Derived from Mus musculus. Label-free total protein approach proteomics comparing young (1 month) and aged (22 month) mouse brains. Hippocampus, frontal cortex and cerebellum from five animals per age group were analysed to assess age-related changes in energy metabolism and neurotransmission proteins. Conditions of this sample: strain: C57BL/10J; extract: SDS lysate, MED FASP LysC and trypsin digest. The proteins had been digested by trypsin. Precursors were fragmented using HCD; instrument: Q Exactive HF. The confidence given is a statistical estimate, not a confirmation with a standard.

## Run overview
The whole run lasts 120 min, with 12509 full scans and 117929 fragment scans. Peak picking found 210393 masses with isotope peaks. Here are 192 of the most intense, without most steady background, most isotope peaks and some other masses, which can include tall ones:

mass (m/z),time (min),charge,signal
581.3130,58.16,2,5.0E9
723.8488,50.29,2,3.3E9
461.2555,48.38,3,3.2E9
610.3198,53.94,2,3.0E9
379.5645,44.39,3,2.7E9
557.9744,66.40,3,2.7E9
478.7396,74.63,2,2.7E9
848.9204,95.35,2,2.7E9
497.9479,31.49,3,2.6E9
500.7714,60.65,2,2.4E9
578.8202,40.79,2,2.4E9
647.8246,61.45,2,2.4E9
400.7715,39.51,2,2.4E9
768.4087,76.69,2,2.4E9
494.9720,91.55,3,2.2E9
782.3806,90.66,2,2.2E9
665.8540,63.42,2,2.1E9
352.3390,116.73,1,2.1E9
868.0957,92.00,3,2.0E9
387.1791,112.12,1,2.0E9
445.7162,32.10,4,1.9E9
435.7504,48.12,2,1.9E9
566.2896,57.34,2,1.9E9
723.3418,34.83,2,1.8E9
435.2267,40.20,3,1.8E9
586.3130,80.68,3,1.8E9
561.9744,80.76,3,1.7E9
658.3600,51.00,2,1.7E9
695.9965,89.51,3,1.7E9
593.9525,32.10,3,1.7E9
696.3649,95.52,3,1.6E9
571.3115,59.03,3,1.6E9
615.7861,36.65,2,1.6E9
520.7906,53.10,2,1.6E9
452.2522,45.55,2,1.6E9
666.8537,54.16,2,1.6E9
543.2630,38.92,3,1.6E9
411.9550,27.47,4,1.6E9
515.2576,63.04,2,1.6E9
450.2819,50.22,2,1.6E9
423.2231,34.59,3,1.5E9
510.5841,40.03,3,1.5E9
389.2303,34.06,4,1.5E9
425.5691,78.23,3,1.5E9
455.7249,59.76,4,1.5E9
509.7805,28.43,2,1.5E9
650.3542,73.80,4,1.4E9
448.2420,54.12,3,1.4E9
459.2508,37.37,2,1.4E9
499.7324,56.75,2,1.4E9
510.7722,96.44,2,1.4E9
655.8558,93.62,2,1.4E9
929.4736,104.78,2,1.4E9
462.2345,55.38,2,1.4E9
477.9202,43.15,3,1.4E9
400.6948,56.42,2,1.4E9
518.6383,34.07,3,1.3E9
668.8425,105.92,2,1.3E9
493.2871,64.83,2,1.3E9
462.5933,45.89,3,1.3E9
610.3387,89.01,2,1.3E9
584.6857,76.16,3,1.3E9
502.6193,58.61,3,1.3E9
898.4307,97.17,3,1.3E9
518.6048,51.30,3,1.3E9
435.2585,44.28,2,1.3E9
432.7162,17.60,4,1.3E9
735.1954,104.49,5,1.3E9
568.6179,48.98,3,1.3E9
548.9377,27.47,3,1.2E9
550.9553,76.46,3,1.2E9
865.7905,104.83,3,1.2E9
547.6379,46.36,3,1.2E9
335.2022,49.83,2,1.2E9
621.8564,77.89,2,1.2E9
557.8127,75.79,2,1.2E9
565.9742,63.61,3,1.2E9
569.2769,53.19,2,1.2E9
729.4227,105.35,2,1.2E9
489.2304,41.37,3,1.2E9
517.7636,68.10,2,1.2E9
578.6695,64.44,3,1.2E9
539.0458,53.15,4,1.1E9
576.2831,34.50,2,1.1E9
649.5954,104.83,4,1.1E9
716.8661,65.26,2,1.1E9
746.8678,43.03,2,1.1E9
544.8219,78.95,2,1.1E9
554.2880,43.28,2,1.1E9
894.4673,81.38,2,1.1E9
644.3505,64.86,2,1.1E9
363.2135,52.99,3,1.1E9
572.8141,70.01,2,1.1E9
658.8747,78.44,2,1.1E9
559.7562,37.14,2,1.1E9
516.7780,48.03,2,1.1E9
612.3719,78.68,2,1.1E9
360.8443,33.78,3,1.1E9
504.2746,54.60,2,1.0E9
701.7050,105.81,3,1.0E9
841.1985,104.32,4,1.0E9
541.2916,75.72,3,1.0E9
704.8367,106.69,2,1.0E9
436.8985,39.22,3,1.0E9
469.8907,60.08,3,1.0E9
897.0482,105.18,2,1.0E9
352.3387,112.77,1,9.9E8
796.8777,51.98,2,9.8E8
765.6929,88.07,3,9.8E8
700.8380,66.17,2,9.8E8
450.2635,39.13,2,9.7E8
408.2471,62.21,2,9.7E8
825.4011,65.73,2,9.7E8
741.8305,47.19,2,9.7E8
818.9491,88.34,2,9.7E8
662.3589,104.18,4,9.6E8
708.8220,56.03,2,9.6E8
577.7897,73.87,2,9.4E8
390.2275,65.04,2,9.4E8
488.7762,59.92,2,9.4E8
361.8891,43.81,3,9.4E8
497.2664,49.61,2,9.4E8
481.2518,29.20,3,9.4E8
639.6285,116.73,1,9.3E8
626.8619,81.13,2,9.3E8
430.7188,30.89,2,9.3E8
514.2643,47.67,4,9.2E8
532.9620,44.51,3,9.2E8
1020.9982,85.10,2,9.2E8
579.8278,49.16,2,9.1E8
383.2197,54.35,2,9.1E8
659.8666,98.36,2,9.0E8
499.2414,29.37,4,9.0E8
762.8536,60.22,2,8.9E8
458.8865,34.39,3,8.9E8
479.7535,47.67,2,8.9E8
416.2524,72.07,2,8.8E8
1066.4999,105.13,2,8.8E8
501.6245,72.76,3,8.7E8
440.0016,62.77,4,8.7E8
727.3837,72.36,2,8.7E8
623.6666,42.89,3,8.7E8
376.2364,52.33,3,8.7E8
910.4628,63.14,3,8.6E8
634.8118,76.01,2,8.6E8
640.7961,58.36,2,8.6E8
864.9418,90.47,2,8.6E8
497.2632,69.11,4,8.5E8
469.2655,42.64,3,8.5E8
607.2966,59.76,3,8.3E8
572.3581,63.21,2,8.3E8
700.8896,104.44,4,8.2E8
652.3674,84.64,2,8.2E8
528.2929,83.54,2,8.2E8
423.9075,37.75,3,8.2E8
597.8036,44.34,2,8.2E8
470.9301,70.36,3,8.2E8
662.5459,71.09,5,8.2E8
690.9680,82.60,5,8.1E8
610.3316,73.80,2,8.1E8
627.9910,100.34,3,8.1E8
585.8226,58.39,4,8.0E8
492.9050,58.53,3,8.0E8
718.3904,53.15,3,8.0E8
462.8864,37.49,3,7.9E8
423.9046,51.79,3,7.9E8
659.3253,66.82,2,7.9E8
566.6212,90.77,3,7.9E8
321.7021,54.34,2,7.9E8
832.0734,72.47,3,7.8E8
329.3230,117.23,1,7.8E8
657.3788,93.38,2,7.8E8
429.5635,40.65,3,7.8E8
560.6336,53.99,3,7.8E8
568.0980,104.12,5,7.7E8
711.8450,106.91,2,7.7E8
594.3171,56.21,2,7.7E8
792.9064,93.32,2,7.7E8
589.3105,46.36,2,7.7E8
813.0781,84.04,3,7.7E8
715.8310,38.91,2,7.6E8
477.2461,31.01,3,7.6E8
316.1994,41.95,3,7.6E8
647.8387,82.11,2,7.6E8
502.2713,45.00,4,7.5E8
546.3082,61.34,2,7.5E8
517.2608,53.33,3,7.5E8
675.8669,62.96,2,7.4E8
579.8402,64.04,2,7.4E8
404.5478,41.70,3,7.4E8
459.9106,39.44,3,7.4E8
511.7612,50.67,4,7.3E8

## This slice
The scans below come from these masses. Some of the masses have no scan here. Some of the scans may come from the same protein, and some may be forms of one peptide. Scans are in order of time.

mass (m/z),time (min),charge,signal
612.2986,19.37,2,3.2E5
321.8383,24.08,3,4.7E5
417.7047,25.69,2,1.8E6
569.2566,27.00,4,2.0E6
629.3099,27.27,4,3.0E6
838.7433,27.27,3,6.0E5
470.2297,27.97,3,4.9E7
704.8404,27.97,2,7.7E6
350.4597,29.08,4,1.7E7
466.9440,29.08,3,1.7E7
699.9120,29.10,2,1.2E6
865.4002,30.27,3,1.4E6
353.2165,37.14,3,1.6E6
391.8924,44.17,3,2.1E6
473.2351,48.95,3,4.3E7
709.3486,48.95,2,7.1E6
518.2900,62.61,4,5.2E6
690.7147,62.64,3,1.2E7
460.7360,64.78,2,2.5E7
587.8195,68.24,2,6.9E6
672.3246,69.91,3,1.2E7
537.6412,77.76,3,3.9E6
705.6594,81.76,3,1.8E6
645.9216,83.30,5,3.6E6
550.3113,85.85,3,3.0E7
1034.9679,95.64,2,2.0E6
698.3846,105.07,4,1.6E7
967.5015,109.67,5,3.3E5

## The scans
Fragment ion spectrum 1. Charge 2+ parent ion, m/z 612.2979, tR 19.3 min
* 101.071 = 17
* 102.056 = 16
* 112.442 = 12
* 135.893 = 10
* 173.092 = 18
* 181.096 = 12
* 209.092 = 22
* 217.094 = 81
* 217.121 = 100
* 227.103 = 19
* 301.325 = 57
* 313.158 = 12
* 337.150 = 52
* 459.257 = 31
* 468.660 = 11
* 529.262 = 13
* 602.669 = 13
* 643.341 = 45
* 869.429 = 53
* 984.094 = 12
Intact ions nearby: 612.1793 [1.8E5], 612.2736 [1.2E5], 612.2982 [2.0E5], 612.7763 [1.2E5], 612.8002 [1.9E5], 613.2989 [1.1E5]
Proposed sequence: EPQPEPSPSQK (90%)
Matched peaks: 459.26 y4, 643.34 y6, 869.43 y8, 227.10 b2, 529.26 y5-NH3, 209.09 b2-H2O, 337.15 b3-H2O, 102.06 a1, 101.07 Q immonium

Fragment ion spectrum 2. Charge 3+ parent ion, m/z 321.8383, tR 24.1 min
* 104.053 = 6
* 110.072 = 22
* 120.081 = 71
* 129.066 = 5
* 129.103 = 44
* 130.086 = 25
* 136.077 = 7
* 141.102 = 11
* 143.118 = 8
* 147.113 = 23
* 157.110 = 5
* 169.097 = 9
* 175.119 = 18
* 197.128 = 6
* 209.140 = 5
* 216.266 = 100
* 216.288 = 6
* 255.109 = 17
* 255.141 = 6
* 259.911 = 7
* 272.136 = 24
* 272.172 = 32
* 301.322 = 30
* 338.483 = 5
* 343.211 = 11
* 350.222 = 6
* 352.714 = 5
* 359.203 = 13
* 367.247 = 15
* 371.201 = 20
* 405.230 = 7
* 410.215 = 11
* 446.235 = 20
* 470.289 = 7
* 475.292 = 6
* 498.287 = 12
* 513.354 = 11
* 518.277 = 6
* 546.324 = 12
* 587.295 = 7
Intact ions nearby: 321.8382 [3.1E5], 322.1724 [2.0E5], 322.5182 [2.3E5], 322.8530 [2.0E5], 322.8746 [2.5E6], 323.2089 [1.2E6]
Proposed sequence: DRVFSSPR (99%)
Matched peaks: 175.12 y1, 272.17 y2, 359.20 y3, 446.24 y4, 272.14 b2, 371.20 b3, 518.28 b4, 157.11 y1-H2O, 255.14 y2-NH3, 255.11 b2-NH3, 587.30 b5-H2O, 343.21 a3, 120.08 F immonium

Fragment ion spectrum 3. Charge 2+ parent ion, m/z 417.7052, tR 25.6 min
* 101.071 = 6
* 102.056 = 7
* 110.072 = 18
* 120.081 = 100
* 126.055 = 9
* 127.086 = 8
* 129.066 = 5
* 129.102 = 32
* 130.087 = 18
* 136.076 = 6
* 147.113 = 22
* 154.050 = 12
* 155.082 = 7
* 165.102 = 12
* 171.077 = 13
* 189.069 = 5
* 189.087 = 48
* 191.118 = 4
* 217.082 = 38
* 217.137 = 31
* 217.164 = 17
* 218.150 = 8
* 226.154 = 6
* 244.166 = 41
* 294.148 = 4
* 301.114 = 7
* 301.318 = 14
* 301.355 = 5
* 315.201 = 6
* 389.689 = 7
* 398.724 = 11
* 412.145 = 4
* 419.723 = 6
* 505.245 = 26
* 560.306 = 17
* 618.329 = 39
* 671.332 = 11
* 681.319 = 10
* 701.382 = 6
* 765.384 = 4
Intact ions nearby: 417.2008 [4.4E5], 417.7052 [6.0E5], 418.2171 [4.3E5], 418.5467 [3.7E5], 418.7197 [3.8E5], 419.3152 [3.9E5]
Proposed sequence: SELSCAPK (99%)
Matched peaks: 147.11 y1, 244.17 y2, 315.20 y3, 505.25 y5, 618.33 y6, 217.08 b2, 129.10 y1-H2O, 130.09 y1-NH3, 226.15 y2-H2O, 189.09 a2, 102.06 E immonium

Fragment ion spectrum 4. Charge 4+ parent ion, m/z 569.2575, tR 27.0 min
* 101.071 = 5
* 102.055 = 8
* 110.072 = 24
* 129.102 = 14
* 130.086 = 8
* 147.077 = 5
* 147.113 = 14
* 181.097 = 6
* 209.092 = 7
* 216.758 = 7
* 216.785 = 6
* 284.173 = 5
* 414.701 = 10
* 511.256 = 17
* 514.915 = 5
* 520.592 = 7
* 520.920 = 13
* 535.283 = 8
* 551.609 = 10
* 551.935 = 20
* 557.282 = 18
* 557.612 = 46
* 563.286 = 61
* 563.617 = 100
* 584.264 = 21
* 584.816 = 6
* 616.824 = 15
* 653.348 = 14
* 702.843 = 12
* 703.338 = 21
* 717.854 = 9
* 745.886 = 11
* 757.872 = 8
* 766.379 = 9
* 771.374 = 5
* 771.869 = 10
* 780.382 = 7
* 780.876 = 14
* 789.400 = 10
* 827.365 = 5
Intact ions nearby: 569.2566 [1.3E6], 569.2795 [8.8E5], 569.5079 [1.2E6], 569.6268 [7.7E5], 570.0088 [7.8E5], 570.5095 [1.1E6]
Proposed sequence: EPEPAPPYHSPEDSRDHADK (60%)
Matched peaks: 147.11 y1, 414.70 y7++, 827.37 y14++, 584.26 y15+++, 129.10 y1-H2O, 130.09 y1-NH3, 209.09 b2-H2O, 102.06 a1, 110.07 H immonium

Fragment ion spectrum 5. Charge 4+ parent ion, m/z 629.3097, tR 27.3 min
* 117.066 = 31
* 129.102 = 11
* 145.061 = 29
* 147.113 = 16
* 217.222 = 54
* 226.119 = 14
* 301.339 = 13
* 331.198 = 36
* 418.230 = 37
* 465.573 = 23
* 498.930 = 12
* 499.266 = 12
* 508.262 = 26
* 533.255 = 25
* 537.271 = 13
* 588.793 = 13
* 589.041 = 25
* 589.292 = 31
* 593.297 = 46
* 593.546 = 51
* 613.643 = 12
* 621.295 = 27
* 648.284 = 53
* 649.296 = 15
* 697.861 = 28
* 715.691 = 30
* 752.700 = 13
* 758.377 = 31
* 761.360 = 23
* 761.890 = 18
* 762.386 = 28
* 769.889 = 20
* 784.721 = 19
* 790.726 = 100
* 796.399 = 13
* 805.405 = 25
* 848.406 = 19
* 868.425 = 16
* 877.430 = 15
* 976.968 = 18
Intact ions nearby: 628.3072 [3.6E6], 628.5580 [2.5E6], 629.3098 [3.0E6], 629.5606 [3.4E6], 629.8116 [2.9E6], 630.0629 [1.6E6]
Proposed sequence: GSPQAQTVRRSPSADQSLDDSPSK (90%)
Matched peaks: 147.11 y1, 331.20 y3, 418.23 y4, 533.26 y5, 648.28 y6, 761.36 y7, 848.41 y8, 715.69 y20+++, 758.38 y21+++, 790.73 y22+++, 593.30 y22++++, 145.06 b2, 769.89 b15++, 877.43 b17++, 129.10 y1-H2O, 868.43 b17-H2O++, 117.07 a2, 226.12 PQ internal, 593.55 y22++++ isotope

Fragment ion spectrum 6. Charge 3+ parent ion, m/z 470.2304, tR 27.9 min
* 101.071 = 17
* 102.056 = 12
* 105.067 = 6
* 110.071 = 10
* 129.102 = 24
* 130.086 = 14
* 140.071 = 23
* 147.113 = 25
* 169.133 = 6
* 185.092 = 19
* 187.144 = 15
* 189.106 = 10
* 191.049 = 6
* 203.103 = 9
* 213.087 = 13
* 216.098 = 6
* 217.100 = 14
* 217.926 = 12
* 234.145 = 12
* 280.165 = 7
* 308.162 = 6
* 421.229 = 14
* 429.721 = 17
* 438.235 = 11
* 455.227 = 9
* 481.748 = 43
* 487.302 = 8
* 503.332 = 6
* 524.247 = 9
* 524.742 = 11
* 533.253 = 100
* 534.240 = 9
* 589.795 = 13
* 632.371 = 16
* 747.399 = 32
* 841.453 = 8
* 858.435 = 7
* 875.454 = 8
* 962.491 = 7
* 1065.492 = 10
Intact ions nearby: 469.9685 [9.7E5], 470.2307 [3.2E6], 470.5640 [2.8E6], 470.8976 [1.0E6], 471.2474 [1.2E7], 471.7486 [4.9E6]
Proposed sequence: ETICSQDERISK (99%)
Matched peaks: 147.11 y1, 234.15 y2, 503.33 y4, 632.37 y5, 747.40 y6, 875.45 y7, 438.24 y7++, 962.49 y8, 481.75 y8++, 1065.49 y9, 533.25 y9++, 589.80 y10++, 129.10 y1-H2O, 130.09 y1-NH3, 858.44 y7-NH3, 429.72 y7-NH3++, 524.25 y9-H2O++, 524.74 y9-NH3++, 213.09 b2-H2O, 102.06 a1, 203.10 a2, 189.11 IC-CO internal, 191.05 CS internal, 216.10 SQ internal, 217.10 IC internal, 101.07 Q immonium

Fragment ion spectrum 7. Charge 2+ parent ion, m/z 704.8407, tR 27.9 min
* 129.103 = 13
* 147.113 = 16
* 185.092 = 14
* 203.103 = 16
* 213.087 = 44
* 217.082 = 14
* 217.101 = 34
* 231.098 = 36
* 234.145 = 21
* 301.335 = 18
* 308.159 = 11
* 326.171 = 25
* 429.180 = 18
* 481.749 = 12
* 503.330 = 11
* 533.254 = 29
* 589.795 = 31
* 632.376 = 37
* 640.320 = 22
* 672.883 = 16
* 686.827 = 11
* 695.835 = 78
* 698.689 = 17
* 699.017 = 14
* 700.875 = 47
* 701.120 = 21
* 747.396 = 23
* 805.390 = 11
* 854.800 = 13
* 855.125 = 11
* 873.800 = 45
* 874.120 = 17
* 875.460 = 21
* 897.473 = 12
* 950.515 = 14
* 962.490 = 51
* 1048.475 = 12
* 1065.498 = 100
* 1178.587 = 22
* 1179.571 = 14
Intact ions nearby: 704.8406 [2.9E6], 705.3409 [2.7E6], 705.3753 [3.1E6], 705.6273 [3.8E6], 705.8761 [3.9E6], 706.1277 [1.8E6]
The same neutral mass as scan 6, in a different charge state and at about the same time. Shared peaks include that scan's y5, y6, y7, y8, y8++, y9, y9++ and y10++.
Proposed sequence: ETICSQDERISK (99%)
Matched peaks: 147.11 y1, 234.15 y2, 503.33 y4, 632.38 y5, 747.40 y6, 875.46 y7, 962.49 y8, 481.75 y8++, 1065.50 y9, 533.25 y9++, 1178.59 y10, 589.80 y10++, 640.32 y11++, 231.10 b2, 129.10 y1-H2O, 1048.48 y9-NH3, 213.09 b2-H2O, 326.17 b3-H2O, 429.18 b4-H2O, 203.10 a2, 695.84 prec-H2O++, 217.10 IC internal

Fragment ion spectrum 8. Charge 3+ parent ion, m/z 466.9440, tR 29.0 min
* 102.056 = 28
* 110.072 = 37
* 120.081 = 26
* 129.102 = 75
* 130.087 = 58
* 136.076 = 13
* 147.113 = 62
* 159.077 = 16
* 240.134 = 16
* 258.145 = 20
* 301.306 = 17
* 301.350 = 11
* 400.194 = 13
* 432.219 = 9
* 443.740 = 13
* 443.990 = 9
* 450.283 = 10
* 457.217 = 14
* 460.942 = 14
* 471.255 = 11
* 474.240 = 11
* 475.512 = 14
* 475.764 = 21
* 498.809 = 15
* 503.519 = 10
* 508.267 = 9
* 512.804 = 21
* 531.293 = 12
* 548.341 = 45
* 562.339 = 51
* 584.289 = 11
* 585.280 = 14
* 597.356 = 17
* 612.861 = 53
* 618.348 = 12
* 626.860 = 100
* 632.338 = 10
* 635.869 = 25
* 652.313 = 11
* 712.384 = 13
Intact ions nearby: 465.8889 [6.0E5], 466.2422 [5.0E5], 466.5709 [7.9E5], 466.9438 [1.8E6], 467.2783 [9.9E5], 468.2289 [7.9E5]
Proposed sequence: QGRSGLIRGVVEK (90%)
Matched peaks: 147.11 y1, 512.80 b10++, 562.34 b11++, 626.86 b12++, 129.10 y1-H2O, 130.09 y1-NH3, 258.15 y2-H2O, 618.35 b12-NH3++, 460.94 prec-H2O+++, 102.06 E immonium

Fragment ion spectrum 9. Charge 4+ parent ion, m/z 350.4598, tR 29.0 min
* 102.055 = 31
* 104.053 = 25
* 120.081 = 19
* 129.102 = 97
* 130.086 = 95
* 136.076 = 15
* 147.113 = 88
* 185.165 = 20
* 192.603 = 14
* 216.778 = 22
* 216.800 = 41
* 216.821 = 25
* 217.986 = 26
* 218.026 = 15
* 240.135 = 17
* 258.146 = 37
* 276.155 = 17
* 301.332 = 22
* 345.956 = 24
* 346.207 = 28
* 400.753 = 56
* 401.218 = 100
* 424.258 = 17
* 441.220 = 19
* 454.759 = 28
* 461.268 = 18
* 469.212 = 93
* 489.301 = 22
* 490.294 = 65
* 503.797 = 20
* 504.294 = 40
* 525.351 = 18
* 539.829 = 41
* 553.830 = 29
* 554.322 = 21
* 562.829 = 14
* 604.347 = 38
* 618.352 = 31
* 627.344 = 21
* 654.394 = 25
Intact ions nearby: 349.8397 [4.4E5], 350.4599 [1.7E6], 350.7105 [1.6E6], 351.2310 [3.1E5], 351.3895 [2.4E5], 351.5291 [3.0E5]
Proposed sequence: QGRSGLIRGVVEK (90%)
Matched peaks: 147.11 y1, 276.16 y2, 400.75 y7++, 424.26 y12+++, 129.10 y1-H2O, 130.09 y1-NH3, 258.15 y2-H2O, 469.21 b5-NH3, 454.76 b9-NH3++, 503.80 b10-H2O++, 504.29 b10-NH3++, 553.83 b11-NH3++, 618.35 b12-NH3++, 345.96 prec-H2O++++, 346.21 prec-NH3++++, 102.06 E immonium

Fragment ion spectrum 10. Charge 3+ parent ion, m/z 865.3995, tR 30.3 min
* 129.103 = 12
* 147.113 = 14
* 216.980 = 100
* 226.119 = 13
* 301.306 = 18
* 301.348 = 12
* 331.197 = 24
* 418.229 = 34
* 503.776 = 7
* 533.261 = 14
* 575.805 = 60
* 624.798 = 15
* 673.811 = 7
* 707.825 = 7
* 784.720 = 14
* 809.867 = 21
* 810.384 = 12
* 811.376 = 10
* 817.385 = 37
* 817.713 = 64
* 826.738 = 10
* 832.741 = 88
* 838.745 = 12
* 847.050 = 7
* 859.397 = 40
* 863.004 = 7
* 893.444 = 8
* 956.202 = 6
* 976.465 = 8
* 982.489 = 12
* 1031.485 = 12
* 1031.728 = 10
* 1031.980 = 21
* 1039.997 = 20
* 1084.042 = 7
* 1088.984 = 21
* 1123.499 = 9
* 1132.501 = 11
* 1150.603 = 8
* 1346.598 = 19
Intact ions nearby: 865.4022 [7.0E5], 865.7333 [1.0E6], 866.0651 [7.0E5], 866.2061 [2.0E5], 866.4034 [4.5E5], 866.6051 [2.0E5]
Proposed sequence: GS[+79.9663]PQAQTVRRSPSADQSLDDSPSK (45%); else GSPQAQTVRRS[+79.9663]PSADQSLDDSPSK (40%)
The site of the modification is ambiguous.
Matched peaks, taking the likeliest candidate: 147.11 y1, 331.20 y3, 418.23 y4, 533.26 y5, 976.47 y9, 1346.60 y13, 673.81 y13++, 624.80 b11++, 809.87 b15++, 1031.49 b19++, 1088.98 b20++, 1132.50 b21++, 129.10 y1-H2O, 1150.60 b11-H3PO4, 575.81 b11-H3PO4++, 707.83 b13-H2O++, 982.49 b19-H3PO4++, 1040.00 b20-H3PO4++, 1123.50 b21-H2O++, 832.74 prec-H3PO4+++, 859.40 prec-H2O+++, 226.12 PQ internal, 1031.98 b19++ isotope

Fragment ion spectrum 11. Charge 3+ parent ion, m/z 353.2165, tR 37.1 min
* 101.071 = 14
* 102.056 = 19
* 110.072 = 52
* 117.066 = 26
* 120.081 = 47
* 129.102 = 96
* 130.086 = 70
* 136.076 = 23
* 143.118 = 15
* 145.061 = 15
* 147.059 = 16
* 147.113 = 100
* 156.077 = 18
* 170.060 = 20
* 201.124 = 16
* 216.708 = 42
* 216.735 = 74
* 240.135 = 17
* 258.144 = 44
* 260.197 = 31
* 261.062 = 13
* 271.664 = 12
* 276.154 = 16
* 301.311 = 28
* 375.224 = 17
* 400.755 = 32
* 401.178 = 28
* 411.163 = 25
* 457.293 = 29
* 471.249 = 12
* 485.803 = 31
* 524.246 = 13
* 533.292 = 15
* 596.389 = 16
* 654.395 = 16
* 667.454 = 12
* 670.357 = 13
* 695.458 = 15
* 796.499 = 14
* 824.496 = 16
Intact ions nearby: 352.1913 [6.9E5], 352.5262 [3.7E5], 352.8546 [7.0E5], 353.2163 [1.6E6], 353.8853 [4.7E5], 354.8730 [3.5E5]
Compared with scan 9, the neutral mass is about 341.18 Da lighter. Recurring here: scan 9's y1, y2 and y7++.
Proposed sequence: SGLIRGVVEK (90%)
Matched peaks: 147.11 y1, 276.15 y2, 375.22 y3, 400.76 y7++, 457.29 y8++, 485.80 y9++, 145.06 b2, 258.14 b3, 129.10 y1-H2O, 130.09 y1-NH3, 240.14 b3-H2O, 117.07 a2, 102.06 E immonium

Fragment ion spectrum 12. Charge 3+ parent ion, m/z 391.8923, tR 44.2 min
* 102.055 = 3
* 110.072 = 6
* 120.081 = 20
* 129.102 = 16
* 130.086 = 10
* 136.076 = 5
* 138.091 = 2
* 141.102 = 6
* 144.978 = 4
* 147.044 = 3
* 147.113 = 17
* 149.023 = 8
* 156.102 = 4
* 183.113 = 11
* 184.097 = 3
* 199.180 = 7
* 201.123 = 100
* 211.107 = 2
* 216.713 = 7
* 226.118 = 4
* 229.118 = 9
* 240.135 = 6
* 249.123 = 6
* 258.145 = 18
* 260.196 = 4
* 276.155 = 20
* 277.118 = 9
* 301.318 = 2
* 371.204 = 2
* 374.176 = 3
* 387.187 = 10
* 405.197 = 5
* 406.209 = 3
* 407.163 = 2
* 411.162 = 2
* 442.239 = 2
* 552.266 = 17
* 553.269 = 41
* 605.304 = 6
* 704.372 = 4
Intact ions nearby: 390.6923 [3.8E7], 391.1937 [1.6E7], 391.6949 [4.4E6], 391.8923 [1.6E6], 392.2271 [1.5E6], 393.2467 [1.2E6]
Proposed sequence: LLGSVVYAHSK (90%)
Matched peaks: 147.11 y1, 371.20 y3, 442.24 y4, 605.30 y5, 704.37 y6, 129.10 y1-H2O, 130.09 y1-NH3, 199.18 a2, 110.07 H immonium, 136.08 Y immonium

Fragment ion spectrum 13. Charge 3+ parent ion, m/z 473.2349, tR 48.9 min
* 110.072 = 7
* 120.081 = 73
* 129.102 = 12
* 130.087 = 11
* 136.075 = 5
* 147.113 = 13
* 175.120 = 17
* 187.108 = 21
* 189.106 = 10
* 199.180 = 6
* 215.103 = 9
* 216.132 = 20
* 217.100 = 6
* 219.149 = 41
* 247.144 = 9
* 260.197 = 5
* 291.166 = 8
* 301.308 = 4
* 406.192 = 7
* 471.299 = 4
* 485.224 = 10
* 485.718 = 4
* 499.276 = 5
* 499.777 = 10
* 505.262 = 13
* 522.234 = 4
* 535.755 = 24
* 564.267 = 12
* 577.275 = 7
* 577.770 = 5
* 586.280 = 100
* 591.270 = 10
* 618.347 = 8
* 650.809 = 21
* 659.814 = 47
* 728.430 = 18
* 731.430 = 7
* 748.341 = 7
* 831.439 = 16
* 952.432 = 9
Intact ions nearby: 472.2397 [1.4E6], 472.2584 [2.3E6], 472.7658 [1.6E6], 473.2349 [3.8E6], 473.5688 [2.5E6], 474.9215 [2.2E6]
Proposed sequence: VFTTGFSRMSER (99%)
Matched peaks: 175.12 y1, 522.23 y4, 535.76 y9++, 586.28 y10++, 659.81 y11++, 247.14 b2, 748.34 y6-NH3, 952.43 y8-NH3, 577.28 y10-H2O++, 577.77 y10-NH3++, 650.81 y11-H2O++, 219.15 a2, 120.08 F immonium

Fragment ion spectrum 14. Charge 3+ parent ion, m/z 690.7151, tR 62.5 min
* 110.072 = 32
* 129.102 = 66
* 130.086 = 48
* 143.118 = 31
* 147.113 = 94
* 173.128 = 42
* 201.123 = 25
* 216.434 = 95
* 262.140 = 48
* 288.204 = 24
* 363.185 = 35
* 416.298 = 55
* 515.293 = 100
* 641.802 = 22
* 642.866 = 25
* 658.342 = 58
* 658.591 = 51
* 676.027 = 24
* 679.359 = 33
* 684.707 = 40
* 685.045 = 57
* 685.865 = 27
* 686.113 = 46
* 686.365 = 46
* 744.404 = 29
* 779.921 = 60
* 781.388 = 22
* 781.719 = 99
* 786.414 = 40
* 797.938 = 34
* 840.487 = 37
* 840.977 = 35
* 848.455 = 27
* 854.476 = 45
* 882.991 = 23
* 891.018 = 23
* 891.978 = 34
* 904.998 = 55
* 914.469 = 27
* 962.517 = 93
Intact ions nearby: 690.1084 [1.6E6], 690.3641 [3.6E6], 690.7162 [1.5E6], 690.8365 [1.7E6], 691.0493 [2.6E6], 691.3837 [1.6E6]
Proposed sequence: SLQSRVDQIVGRGPTITDK (90%)
Matched peaks: 147.11 y1, 262.14 y2, 363.19 y3, 642.87 y12++, 201.12 b2, 786.41 b7, 914.47 b8, 797.94 b15++, 854.48 b16++, 905.00 b17++, 962.52 b18++, 129.10 y1-H2O, 130.09 y1-NH3, 173.13 a2, 684.71 prec-H2O+++, 685.05 prec-NH3+++

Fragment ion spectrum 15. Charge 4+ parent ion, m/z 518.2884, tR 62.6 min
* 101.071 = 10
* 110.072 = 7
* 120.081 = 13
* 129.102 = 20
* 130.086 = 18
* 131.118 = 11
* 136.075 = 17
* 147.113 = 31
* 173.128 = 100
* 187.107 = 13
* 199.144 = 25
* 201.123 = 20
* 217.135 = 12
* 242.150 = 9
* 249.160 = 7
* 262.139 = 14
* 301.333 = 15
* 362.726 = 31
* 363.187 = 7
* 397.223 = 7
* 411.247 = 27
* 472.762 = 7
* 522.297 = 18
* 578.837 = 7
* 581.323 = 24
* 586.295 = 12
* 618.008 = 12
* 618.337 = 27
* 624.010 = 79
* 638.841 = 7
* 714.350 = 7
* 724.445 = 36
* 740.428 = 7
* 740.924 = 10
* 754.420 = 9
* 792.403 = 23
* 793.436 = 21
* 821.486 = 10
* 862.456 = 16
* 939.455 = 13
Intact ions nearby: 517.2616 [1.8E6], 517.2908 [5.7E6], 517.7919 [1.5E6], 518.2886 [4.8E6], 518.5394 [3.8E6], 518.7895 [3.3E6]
The same neutral mass as scan 14, in a different charge state and at about the same time. The peaks in common include that scan's b2, y1, y2 and y3.
Proposed sequence: SLQSRVDQIVGRGPTITDK (90%)
Matched peaks: 147.11 y1, 262.14 y2, 363.19 y3, 472.76 y9++, 522.30 y10++, 578.84 y11++, 581.32 y16+++, 624.01 y17+++, 201.12 b2, 129.10 y1-H2O, 130.09 y1-NH3, 173.13 a2, 242.15 LQ internal, 101.07 Q immonium

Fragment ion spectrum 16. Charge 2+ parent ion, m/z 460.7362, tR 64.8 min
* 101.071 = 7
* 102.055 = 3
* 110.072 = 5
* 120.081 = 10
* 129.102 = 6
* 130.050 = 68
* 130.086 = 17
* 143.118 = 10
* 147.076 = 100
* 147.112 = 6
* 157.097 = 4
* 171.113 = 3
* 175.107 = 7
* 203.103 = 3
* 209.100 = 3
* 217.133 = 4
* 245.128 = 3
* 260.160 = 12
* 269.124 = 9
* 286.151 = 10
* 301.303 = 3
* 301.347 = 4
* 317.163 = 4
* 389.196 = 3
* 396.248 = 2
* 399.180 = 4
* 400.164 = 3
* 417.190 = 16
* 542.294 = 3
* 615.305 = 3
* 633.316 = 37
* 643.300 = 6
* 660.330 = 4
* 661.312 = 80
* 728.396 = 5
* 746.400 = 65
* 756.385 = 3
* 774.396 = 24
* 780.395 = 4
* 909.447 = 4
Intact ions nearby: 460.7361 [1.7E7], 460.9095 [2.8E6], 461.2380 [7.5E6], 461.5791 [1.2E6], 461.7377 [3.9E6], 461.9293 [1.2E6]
Proposed sequence: ERMPFIQ (95%)
Matched peaks: 147.08 y1, 260.16 y2, 286.15 b2, 417.19 b3, 661.31 b5, 774.40 b6, 130.05 y1-NH3, 269.12 b2-NH3, 399.18 b3-H2O, 400.16 b3-NH3, 643.30 b5-H2O, 756.39 b6-H2O, 102.06 a1, 389.20 a3, 633.32 a5, 746.40 a6, 217.13 PF-CO internal, 245.13 PF internal, 101.07 Q immonium, 120.08 F immonium

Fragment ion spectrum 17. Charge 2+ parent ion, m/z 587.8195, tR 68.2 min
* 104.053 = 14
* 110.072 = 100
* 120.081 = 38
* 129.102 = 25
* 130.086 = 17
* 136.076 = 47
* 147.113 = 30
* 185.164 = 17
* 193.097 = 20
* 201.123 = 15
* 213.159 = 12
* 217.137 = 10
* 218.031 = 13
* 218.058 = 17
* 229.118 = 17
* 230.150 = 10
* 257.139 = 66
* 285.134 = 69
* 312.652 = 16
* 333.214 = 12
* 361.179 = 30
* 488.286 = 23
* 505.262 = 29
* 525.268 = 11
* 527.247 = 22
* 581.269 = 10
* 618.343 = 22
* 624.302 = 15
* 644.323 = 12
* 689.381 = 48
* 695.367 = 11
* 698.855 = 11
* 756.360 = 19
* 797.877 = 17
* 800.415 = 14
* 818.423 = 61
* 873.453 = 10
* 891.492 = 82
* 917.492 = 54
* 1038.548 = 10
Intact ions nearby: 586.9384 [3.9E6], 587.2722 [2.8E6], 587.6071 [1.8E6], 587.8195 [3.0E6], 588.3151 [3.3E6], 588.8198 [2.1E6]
Proposed sequence: SGIVEALGDSVK (99%)
Matched peaks: 147.11 y1, 333.21 y3, 505.26 y5, 618.34 y6, 689.38 y7, 818.42 y8, 917.49 y9, 129.10 y1-H2O, 130.09 y1-NH3, 800.42 y8-H2O, 230.15 a3

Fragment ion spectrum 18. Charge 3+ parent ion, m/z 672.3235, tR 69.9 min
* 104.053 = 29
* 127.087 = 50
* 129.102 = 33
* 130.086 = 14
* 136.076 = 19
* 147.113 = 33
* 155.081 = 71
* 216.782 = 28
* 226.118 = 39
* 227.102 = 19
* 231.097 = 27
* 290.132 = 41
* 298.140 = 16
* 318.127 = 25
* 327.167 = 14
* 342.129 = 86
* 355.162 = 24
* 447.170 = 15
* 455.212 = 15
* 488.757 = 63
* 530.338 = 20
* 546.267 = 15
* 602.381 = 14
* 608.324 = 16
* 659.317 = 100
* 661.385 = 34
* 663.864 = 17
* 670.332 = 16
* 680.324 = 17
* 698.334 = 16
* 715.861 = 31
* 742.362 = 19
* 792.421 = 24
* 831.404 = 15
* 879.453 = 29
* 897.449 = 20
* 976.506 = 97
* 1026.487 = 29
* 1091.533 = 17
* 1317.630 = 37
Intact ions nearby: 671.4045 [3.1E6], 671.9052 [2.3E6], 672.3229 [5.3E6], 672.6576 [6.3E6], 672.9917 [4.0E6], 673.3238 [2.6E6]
Proposed sequence: GPAETELPEDPSMMGRLGK (99%)
Matched peaks: 147.11 y1, 530.34 y5, 661.39 y6, 792.42 y7, 879.45 y8, 976.51 y9, 488.76 y9++, 1091.53 y10, 546.27 y10++, 1317.63 y12, 659.32 y12++, 715.86 y13++, 155.08 b2, 226.12 b3, 355.16 b4, 698.33 b7, 129.10 y1-H2O, 130.09 y1-NH3, 680.32 b7-H2O, 127.09 a2, 327.17 a4, 227.10 PE internal, 231.10 ET internal, 298.14 PAE internal, 342.13 PED internal, 447.17 PSMM internal, 455.21 LPED internal, 104.05 M immonium

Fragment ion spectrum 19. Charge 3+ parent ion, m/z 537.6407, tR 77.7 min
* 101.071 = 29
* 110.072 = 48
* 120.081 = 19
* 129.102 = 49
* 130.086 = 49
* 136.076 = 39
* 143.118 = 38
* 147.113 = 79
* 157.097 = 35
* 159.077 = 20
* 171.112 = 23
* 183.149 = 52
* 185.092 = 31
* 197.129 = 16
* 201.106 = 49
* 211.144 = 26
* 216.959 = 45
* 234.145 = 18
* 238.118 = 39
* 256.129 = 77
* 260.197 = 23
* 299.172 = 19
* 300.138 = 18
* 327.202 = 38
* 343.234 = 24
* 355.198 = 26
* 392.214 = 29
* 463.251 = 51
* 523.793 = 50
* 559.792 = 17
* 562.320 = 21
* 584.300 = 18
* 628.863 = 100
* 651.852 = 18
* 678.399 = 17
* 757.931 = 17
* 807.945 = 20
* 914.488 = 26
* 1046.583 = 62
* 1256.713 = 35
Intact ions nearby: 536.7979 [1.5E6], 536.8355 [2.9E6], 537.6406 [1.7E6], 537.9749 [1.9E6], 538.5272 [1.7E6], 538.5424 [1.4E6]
Proposed sequence: PSAVPLPVRMGYPVK (90%)
Matched peaks: 147.11 y1, 343.23 y3, 1046.58 y9, 523.79 y9++, 1256.71 y11, 628.86 y11++, 678.40 y12++, 185.09 b2, 256.13 b3, 355.20 b4, 129.10 y1-H2O, 130.09 y1-NH3, 238.12 b3-H2O, 157.10 a2, 327.20 a4, 143.12 AV-CO internal, 159.08 SA internal, 171.11 AV internal, 183.15 PL-CO internal, 197.13 VP internal, 211.14 PL internal, 136.08 Y immonium

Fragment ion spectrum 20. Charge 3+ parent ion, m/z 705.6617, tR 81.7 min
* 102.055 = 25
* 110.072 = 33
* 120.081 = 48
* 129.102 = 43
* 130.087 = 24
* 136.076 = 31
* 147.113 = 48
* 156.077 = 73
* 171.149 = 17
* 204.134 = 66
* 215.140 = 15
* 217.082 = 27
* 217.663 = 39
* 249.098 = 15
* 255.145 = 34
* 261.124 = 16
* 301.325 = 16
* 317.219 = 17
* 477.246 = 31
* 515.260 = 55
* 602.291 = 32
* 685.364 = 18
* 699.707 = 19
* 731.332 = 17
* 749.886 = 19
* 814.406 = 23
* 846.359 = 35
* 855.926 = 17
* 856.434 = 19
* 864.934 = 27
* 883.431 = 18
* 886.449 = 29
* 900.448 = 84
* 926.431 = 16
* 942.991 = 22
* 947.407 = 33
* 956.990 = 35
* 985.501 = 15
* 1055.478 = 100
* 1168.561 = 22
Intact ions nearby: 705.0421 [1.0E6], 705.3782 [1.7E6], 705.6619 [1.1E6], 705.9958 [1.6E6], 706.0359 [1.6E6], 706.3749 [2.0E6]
Proposed sequence: GDSSIRYFEITDESPYVH (99%)
Matched peaks: 156.08 y1, 255.15 y2, 515.26 y4, 602.29 y5, 731.33 y6, 846.36 y7, 947.41 y8, 926.43 b8, 1055.48 b9, 1168.56 b10, 215.14 IT internal, 217.08 TD internal, 261.12 PY internal, 102.06 E immonium, 110.07 H immonium, 120.08 F immonium, 136.08 Y immonium

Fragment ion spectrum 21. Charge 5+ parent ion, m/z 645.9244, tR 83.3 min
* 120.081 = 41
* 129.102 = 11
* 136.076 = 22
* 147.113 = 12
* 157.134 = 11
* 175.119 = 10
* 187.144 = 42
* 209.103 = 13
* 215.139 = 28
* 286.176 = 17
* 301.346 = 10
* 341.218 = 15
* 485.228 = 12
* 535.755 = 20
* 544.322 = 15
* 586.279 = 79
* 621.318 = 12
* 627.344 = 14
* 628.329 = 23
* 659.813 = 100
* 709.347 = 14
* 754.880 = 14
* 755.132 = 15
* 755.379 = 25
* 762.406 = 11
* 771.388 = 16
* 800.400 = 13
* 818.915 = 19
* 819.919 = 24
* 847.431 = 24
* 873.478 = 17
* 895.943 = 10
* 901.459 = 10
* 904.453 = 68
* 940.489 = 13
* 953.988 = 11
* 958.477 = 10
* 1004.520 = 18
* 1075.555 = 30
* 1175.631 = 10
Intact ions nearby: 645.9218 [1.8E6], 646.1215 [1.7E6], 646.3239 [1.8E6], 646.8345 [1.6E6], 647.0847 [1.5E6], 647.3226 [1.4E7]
Proposed sequence: AHEGARPMRAIFLADGNVFTTGFSRMSER at M+1 (90%)
Matched peaks: 175.12 y1, 485.23 y8++, 535.76 y9++, 586.28 y10++, 659.81 y11++, 709.35 y12++, 209.10 b2, 818.92 b15++, 847.43 b16++, 904.45 b17++, 953.99 b18++, 895.94 b17-NH3++, 120.08 F immonium

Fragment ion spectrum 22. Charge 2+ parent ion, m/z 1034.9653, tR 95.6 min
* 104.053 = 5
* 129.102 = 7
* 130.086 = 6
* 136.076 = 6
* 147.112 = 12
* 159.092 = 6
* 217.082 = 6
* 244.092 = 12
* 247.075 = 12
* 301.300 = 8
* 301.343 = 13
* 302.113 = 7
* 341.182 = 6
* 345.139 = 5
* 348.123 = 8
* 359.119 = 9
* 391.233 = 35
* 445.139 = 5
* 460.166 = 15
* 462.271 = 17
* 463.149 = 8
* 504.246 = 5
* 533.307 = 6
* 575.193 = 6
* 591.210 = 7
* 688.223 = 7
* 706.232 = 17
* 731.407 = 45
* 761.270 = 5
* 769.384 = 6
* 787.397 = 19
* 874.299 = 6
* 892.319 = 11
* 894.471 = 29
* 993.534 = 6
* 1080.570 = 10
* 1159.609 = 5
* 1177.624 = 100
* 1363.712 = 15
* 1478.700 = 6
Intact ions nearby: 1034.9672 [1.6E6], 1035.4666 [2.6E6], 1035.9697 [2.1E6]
Proposed sequence: MDTDQDWPSVYPTAAPFK (99%)
Matched peaks: 147.11 y1, 391.23 y3, 462.27 y4, 533.31 y5, 731.41 y7, 894.47 y8, 993.53 y9, 1080.57 y10, 1177.62 y11, 1363.71 y12, 247.08 b2, 348.12 b3, 463.15 b4, 591.21 b5, 706.23 b6, 892.32 b7, 129.10 y1-H2O, 130.09 y1-NH3, 1159.61 y11-H2O, 445.14 b4-H2O, 688.22 b6-H2O, 874.30 b7-H2O, 217.08 DT internal, 244.09 DQ internal, 302.11 DW internal, 341.18 PTAA internal, 345.14 TDQ internal, 359.12 DQD internal, 460.17 DTDQ internal, 104.05 M immonium, 136.08 Y immonium, 159.09 W immonium

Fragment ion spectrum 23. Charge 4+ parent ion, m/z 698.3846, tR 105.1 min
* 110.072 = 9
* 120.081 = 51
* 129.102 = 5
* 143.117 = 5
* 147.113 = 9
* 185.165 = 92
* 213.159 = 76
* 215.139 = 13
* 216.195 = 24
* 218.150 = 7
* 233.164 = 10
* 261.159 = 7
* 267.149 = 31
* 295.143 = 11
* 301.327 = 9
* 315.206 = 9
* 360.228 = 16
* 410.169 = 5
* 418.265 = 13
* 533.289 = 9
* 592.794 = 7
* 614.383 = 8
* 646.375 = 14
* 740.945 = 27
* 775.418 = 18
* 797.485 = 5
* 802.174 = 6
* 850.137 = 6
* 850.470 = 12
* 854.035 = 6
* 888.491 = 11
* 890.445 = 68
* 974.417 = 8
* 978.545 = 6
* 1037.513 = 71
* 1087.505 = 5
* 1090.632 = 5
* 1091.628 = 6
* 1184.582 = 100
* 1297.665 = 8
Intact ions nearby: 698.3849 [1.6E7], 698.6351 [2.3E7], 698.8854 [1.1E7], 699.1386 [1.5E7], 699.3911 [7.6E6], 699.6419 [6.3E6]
Proposed sequence: no confident match
A peptide near this m/z would explain some peaks: ARQAAPCVLFFDELDSIAK (3+, m/z 698.69): 147.11 y1, 218.15 y2, 418.27 y4, 533.29 y5, 646.38 y6, 775.42 y7, 890.45 y8, 1037.51 y9, 1184.58 y10, 1297.67 y11

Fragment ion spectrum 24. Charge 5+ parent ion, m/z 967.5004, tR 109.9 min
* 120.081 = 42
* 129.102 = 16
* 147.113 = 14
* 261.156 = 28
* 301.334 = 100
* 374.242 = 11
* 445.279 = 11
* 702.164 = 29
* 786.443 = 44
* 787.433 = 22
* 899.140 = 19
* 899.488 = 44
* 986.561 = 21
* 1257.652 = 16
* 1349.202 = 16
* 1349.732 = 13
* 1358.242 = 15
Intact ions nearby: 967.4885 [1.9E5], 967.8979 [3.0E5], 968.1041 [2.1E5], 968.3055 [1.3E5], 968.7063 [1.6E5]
Proposed sequence: none found

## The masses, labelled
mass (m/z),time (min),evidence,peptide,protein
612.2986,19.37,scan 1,EPQPEPSPSQK,Kcnq2
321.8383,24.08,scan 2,DRVFSSPR,Kcnq2
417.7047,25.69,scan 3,SELSCAPK,Coro1c
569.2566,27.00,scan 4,EPEPAPPYHSPEDSRDHADK (uncertain),"Kcnq2, if the peptide is right"
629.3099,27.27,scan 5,GSPQAQTVRRSPSADQSLDDSPSK,Kcnq2
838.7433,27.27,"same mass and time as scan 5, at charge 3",GSPQAQTVRRSPSADQSLDDSPSK,Kcnq2
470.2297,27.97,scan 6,ETICSQDERISK,Coro1c
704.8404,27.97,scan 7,ETICSQDERISK,Coro1c
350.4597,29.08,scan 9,QGRSGLIRGVVEK,Vat1l
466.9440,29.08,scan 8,QGRSGLIRGVVEK,Vat1l
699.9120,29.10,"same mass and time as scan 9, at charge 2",QGRSGLIRGVVEK,Vat1l
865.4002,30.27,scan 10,GS[+79.9663]PQAQTVRRSPSADQSLDDSPSK (site uncertain),Kcnq2
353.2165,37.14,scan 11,SGLIRGVVEK,Vat1l
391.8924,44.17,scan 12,LLGSVVYAHSK,Kcnq2 (or a close relative)
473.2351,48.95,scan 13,VFTTGFSRMSER,Coro1c (or a close relative)
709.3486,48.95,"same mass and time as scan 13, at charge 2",VFTTGFSRMSER,Coro1c (or a close relative)
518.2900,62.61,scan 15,SLQSRVDQIVGRGPTITDK,a variant or close relative of Kcnq2
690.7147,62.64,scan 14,SLQSRVDQIVGRGPTITDK,a variant or close relative of Kcnq2
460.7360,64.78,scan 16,ERMPFIQ,Vat1l
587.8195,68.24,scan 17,SGIVEALGDSVK,Vat1l
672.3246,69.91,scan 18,GPAETELPEDPSMMGRLGK,Kcnq2
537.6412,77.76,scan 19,PSAVPLPVRMGYPVK,Mrps35
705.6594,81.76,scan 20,GDSSIRYFEITDESPYVH,Coro1c
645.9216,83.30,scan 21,AHEGARPMRAIFLADGNVFTTGFSRMSER at M+1,Coro1c
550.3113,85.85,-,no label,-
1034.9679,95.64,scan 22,MDTDQDWPSVYPTAAPFK,Mrps35
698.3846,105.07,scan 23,no label,-
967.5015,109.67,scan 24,no label,-

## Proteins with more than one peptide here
- Scans 1, 2, 5, 10, 12, 14, 15 and 18: 6 peptides of Potassium voltage-gated channel subfamily KQT member 2 (Kcnq2, Q9Z351) or of its close relatives. Scan 4 may belong here too.
- Scans 3, 6, 7, 13, 20 and 21: 5 peptides of Coronin-1C (Coro1c, Q9WUM4). These scans cover residues 215-243, 286-303, 420-427 and 453-464 of its 474 residues. 1 of the peptides could also come from a close relative.
- Scans 8, 9, 11, 16 and 17: 4 peptides of Synaptic vesicle membrane protein VAT-1 homolog-like (Vat1l, Q80TB8). These scans cover residues 105-116, 323-335 and 411-417 of its 417 residues.
- Scans 19 and 22: 2 peptides of Small ribosomal subunit protein mS35 (Mrps35, Q8BJZ4). These scans cover residues 57-89 of its 320 residues.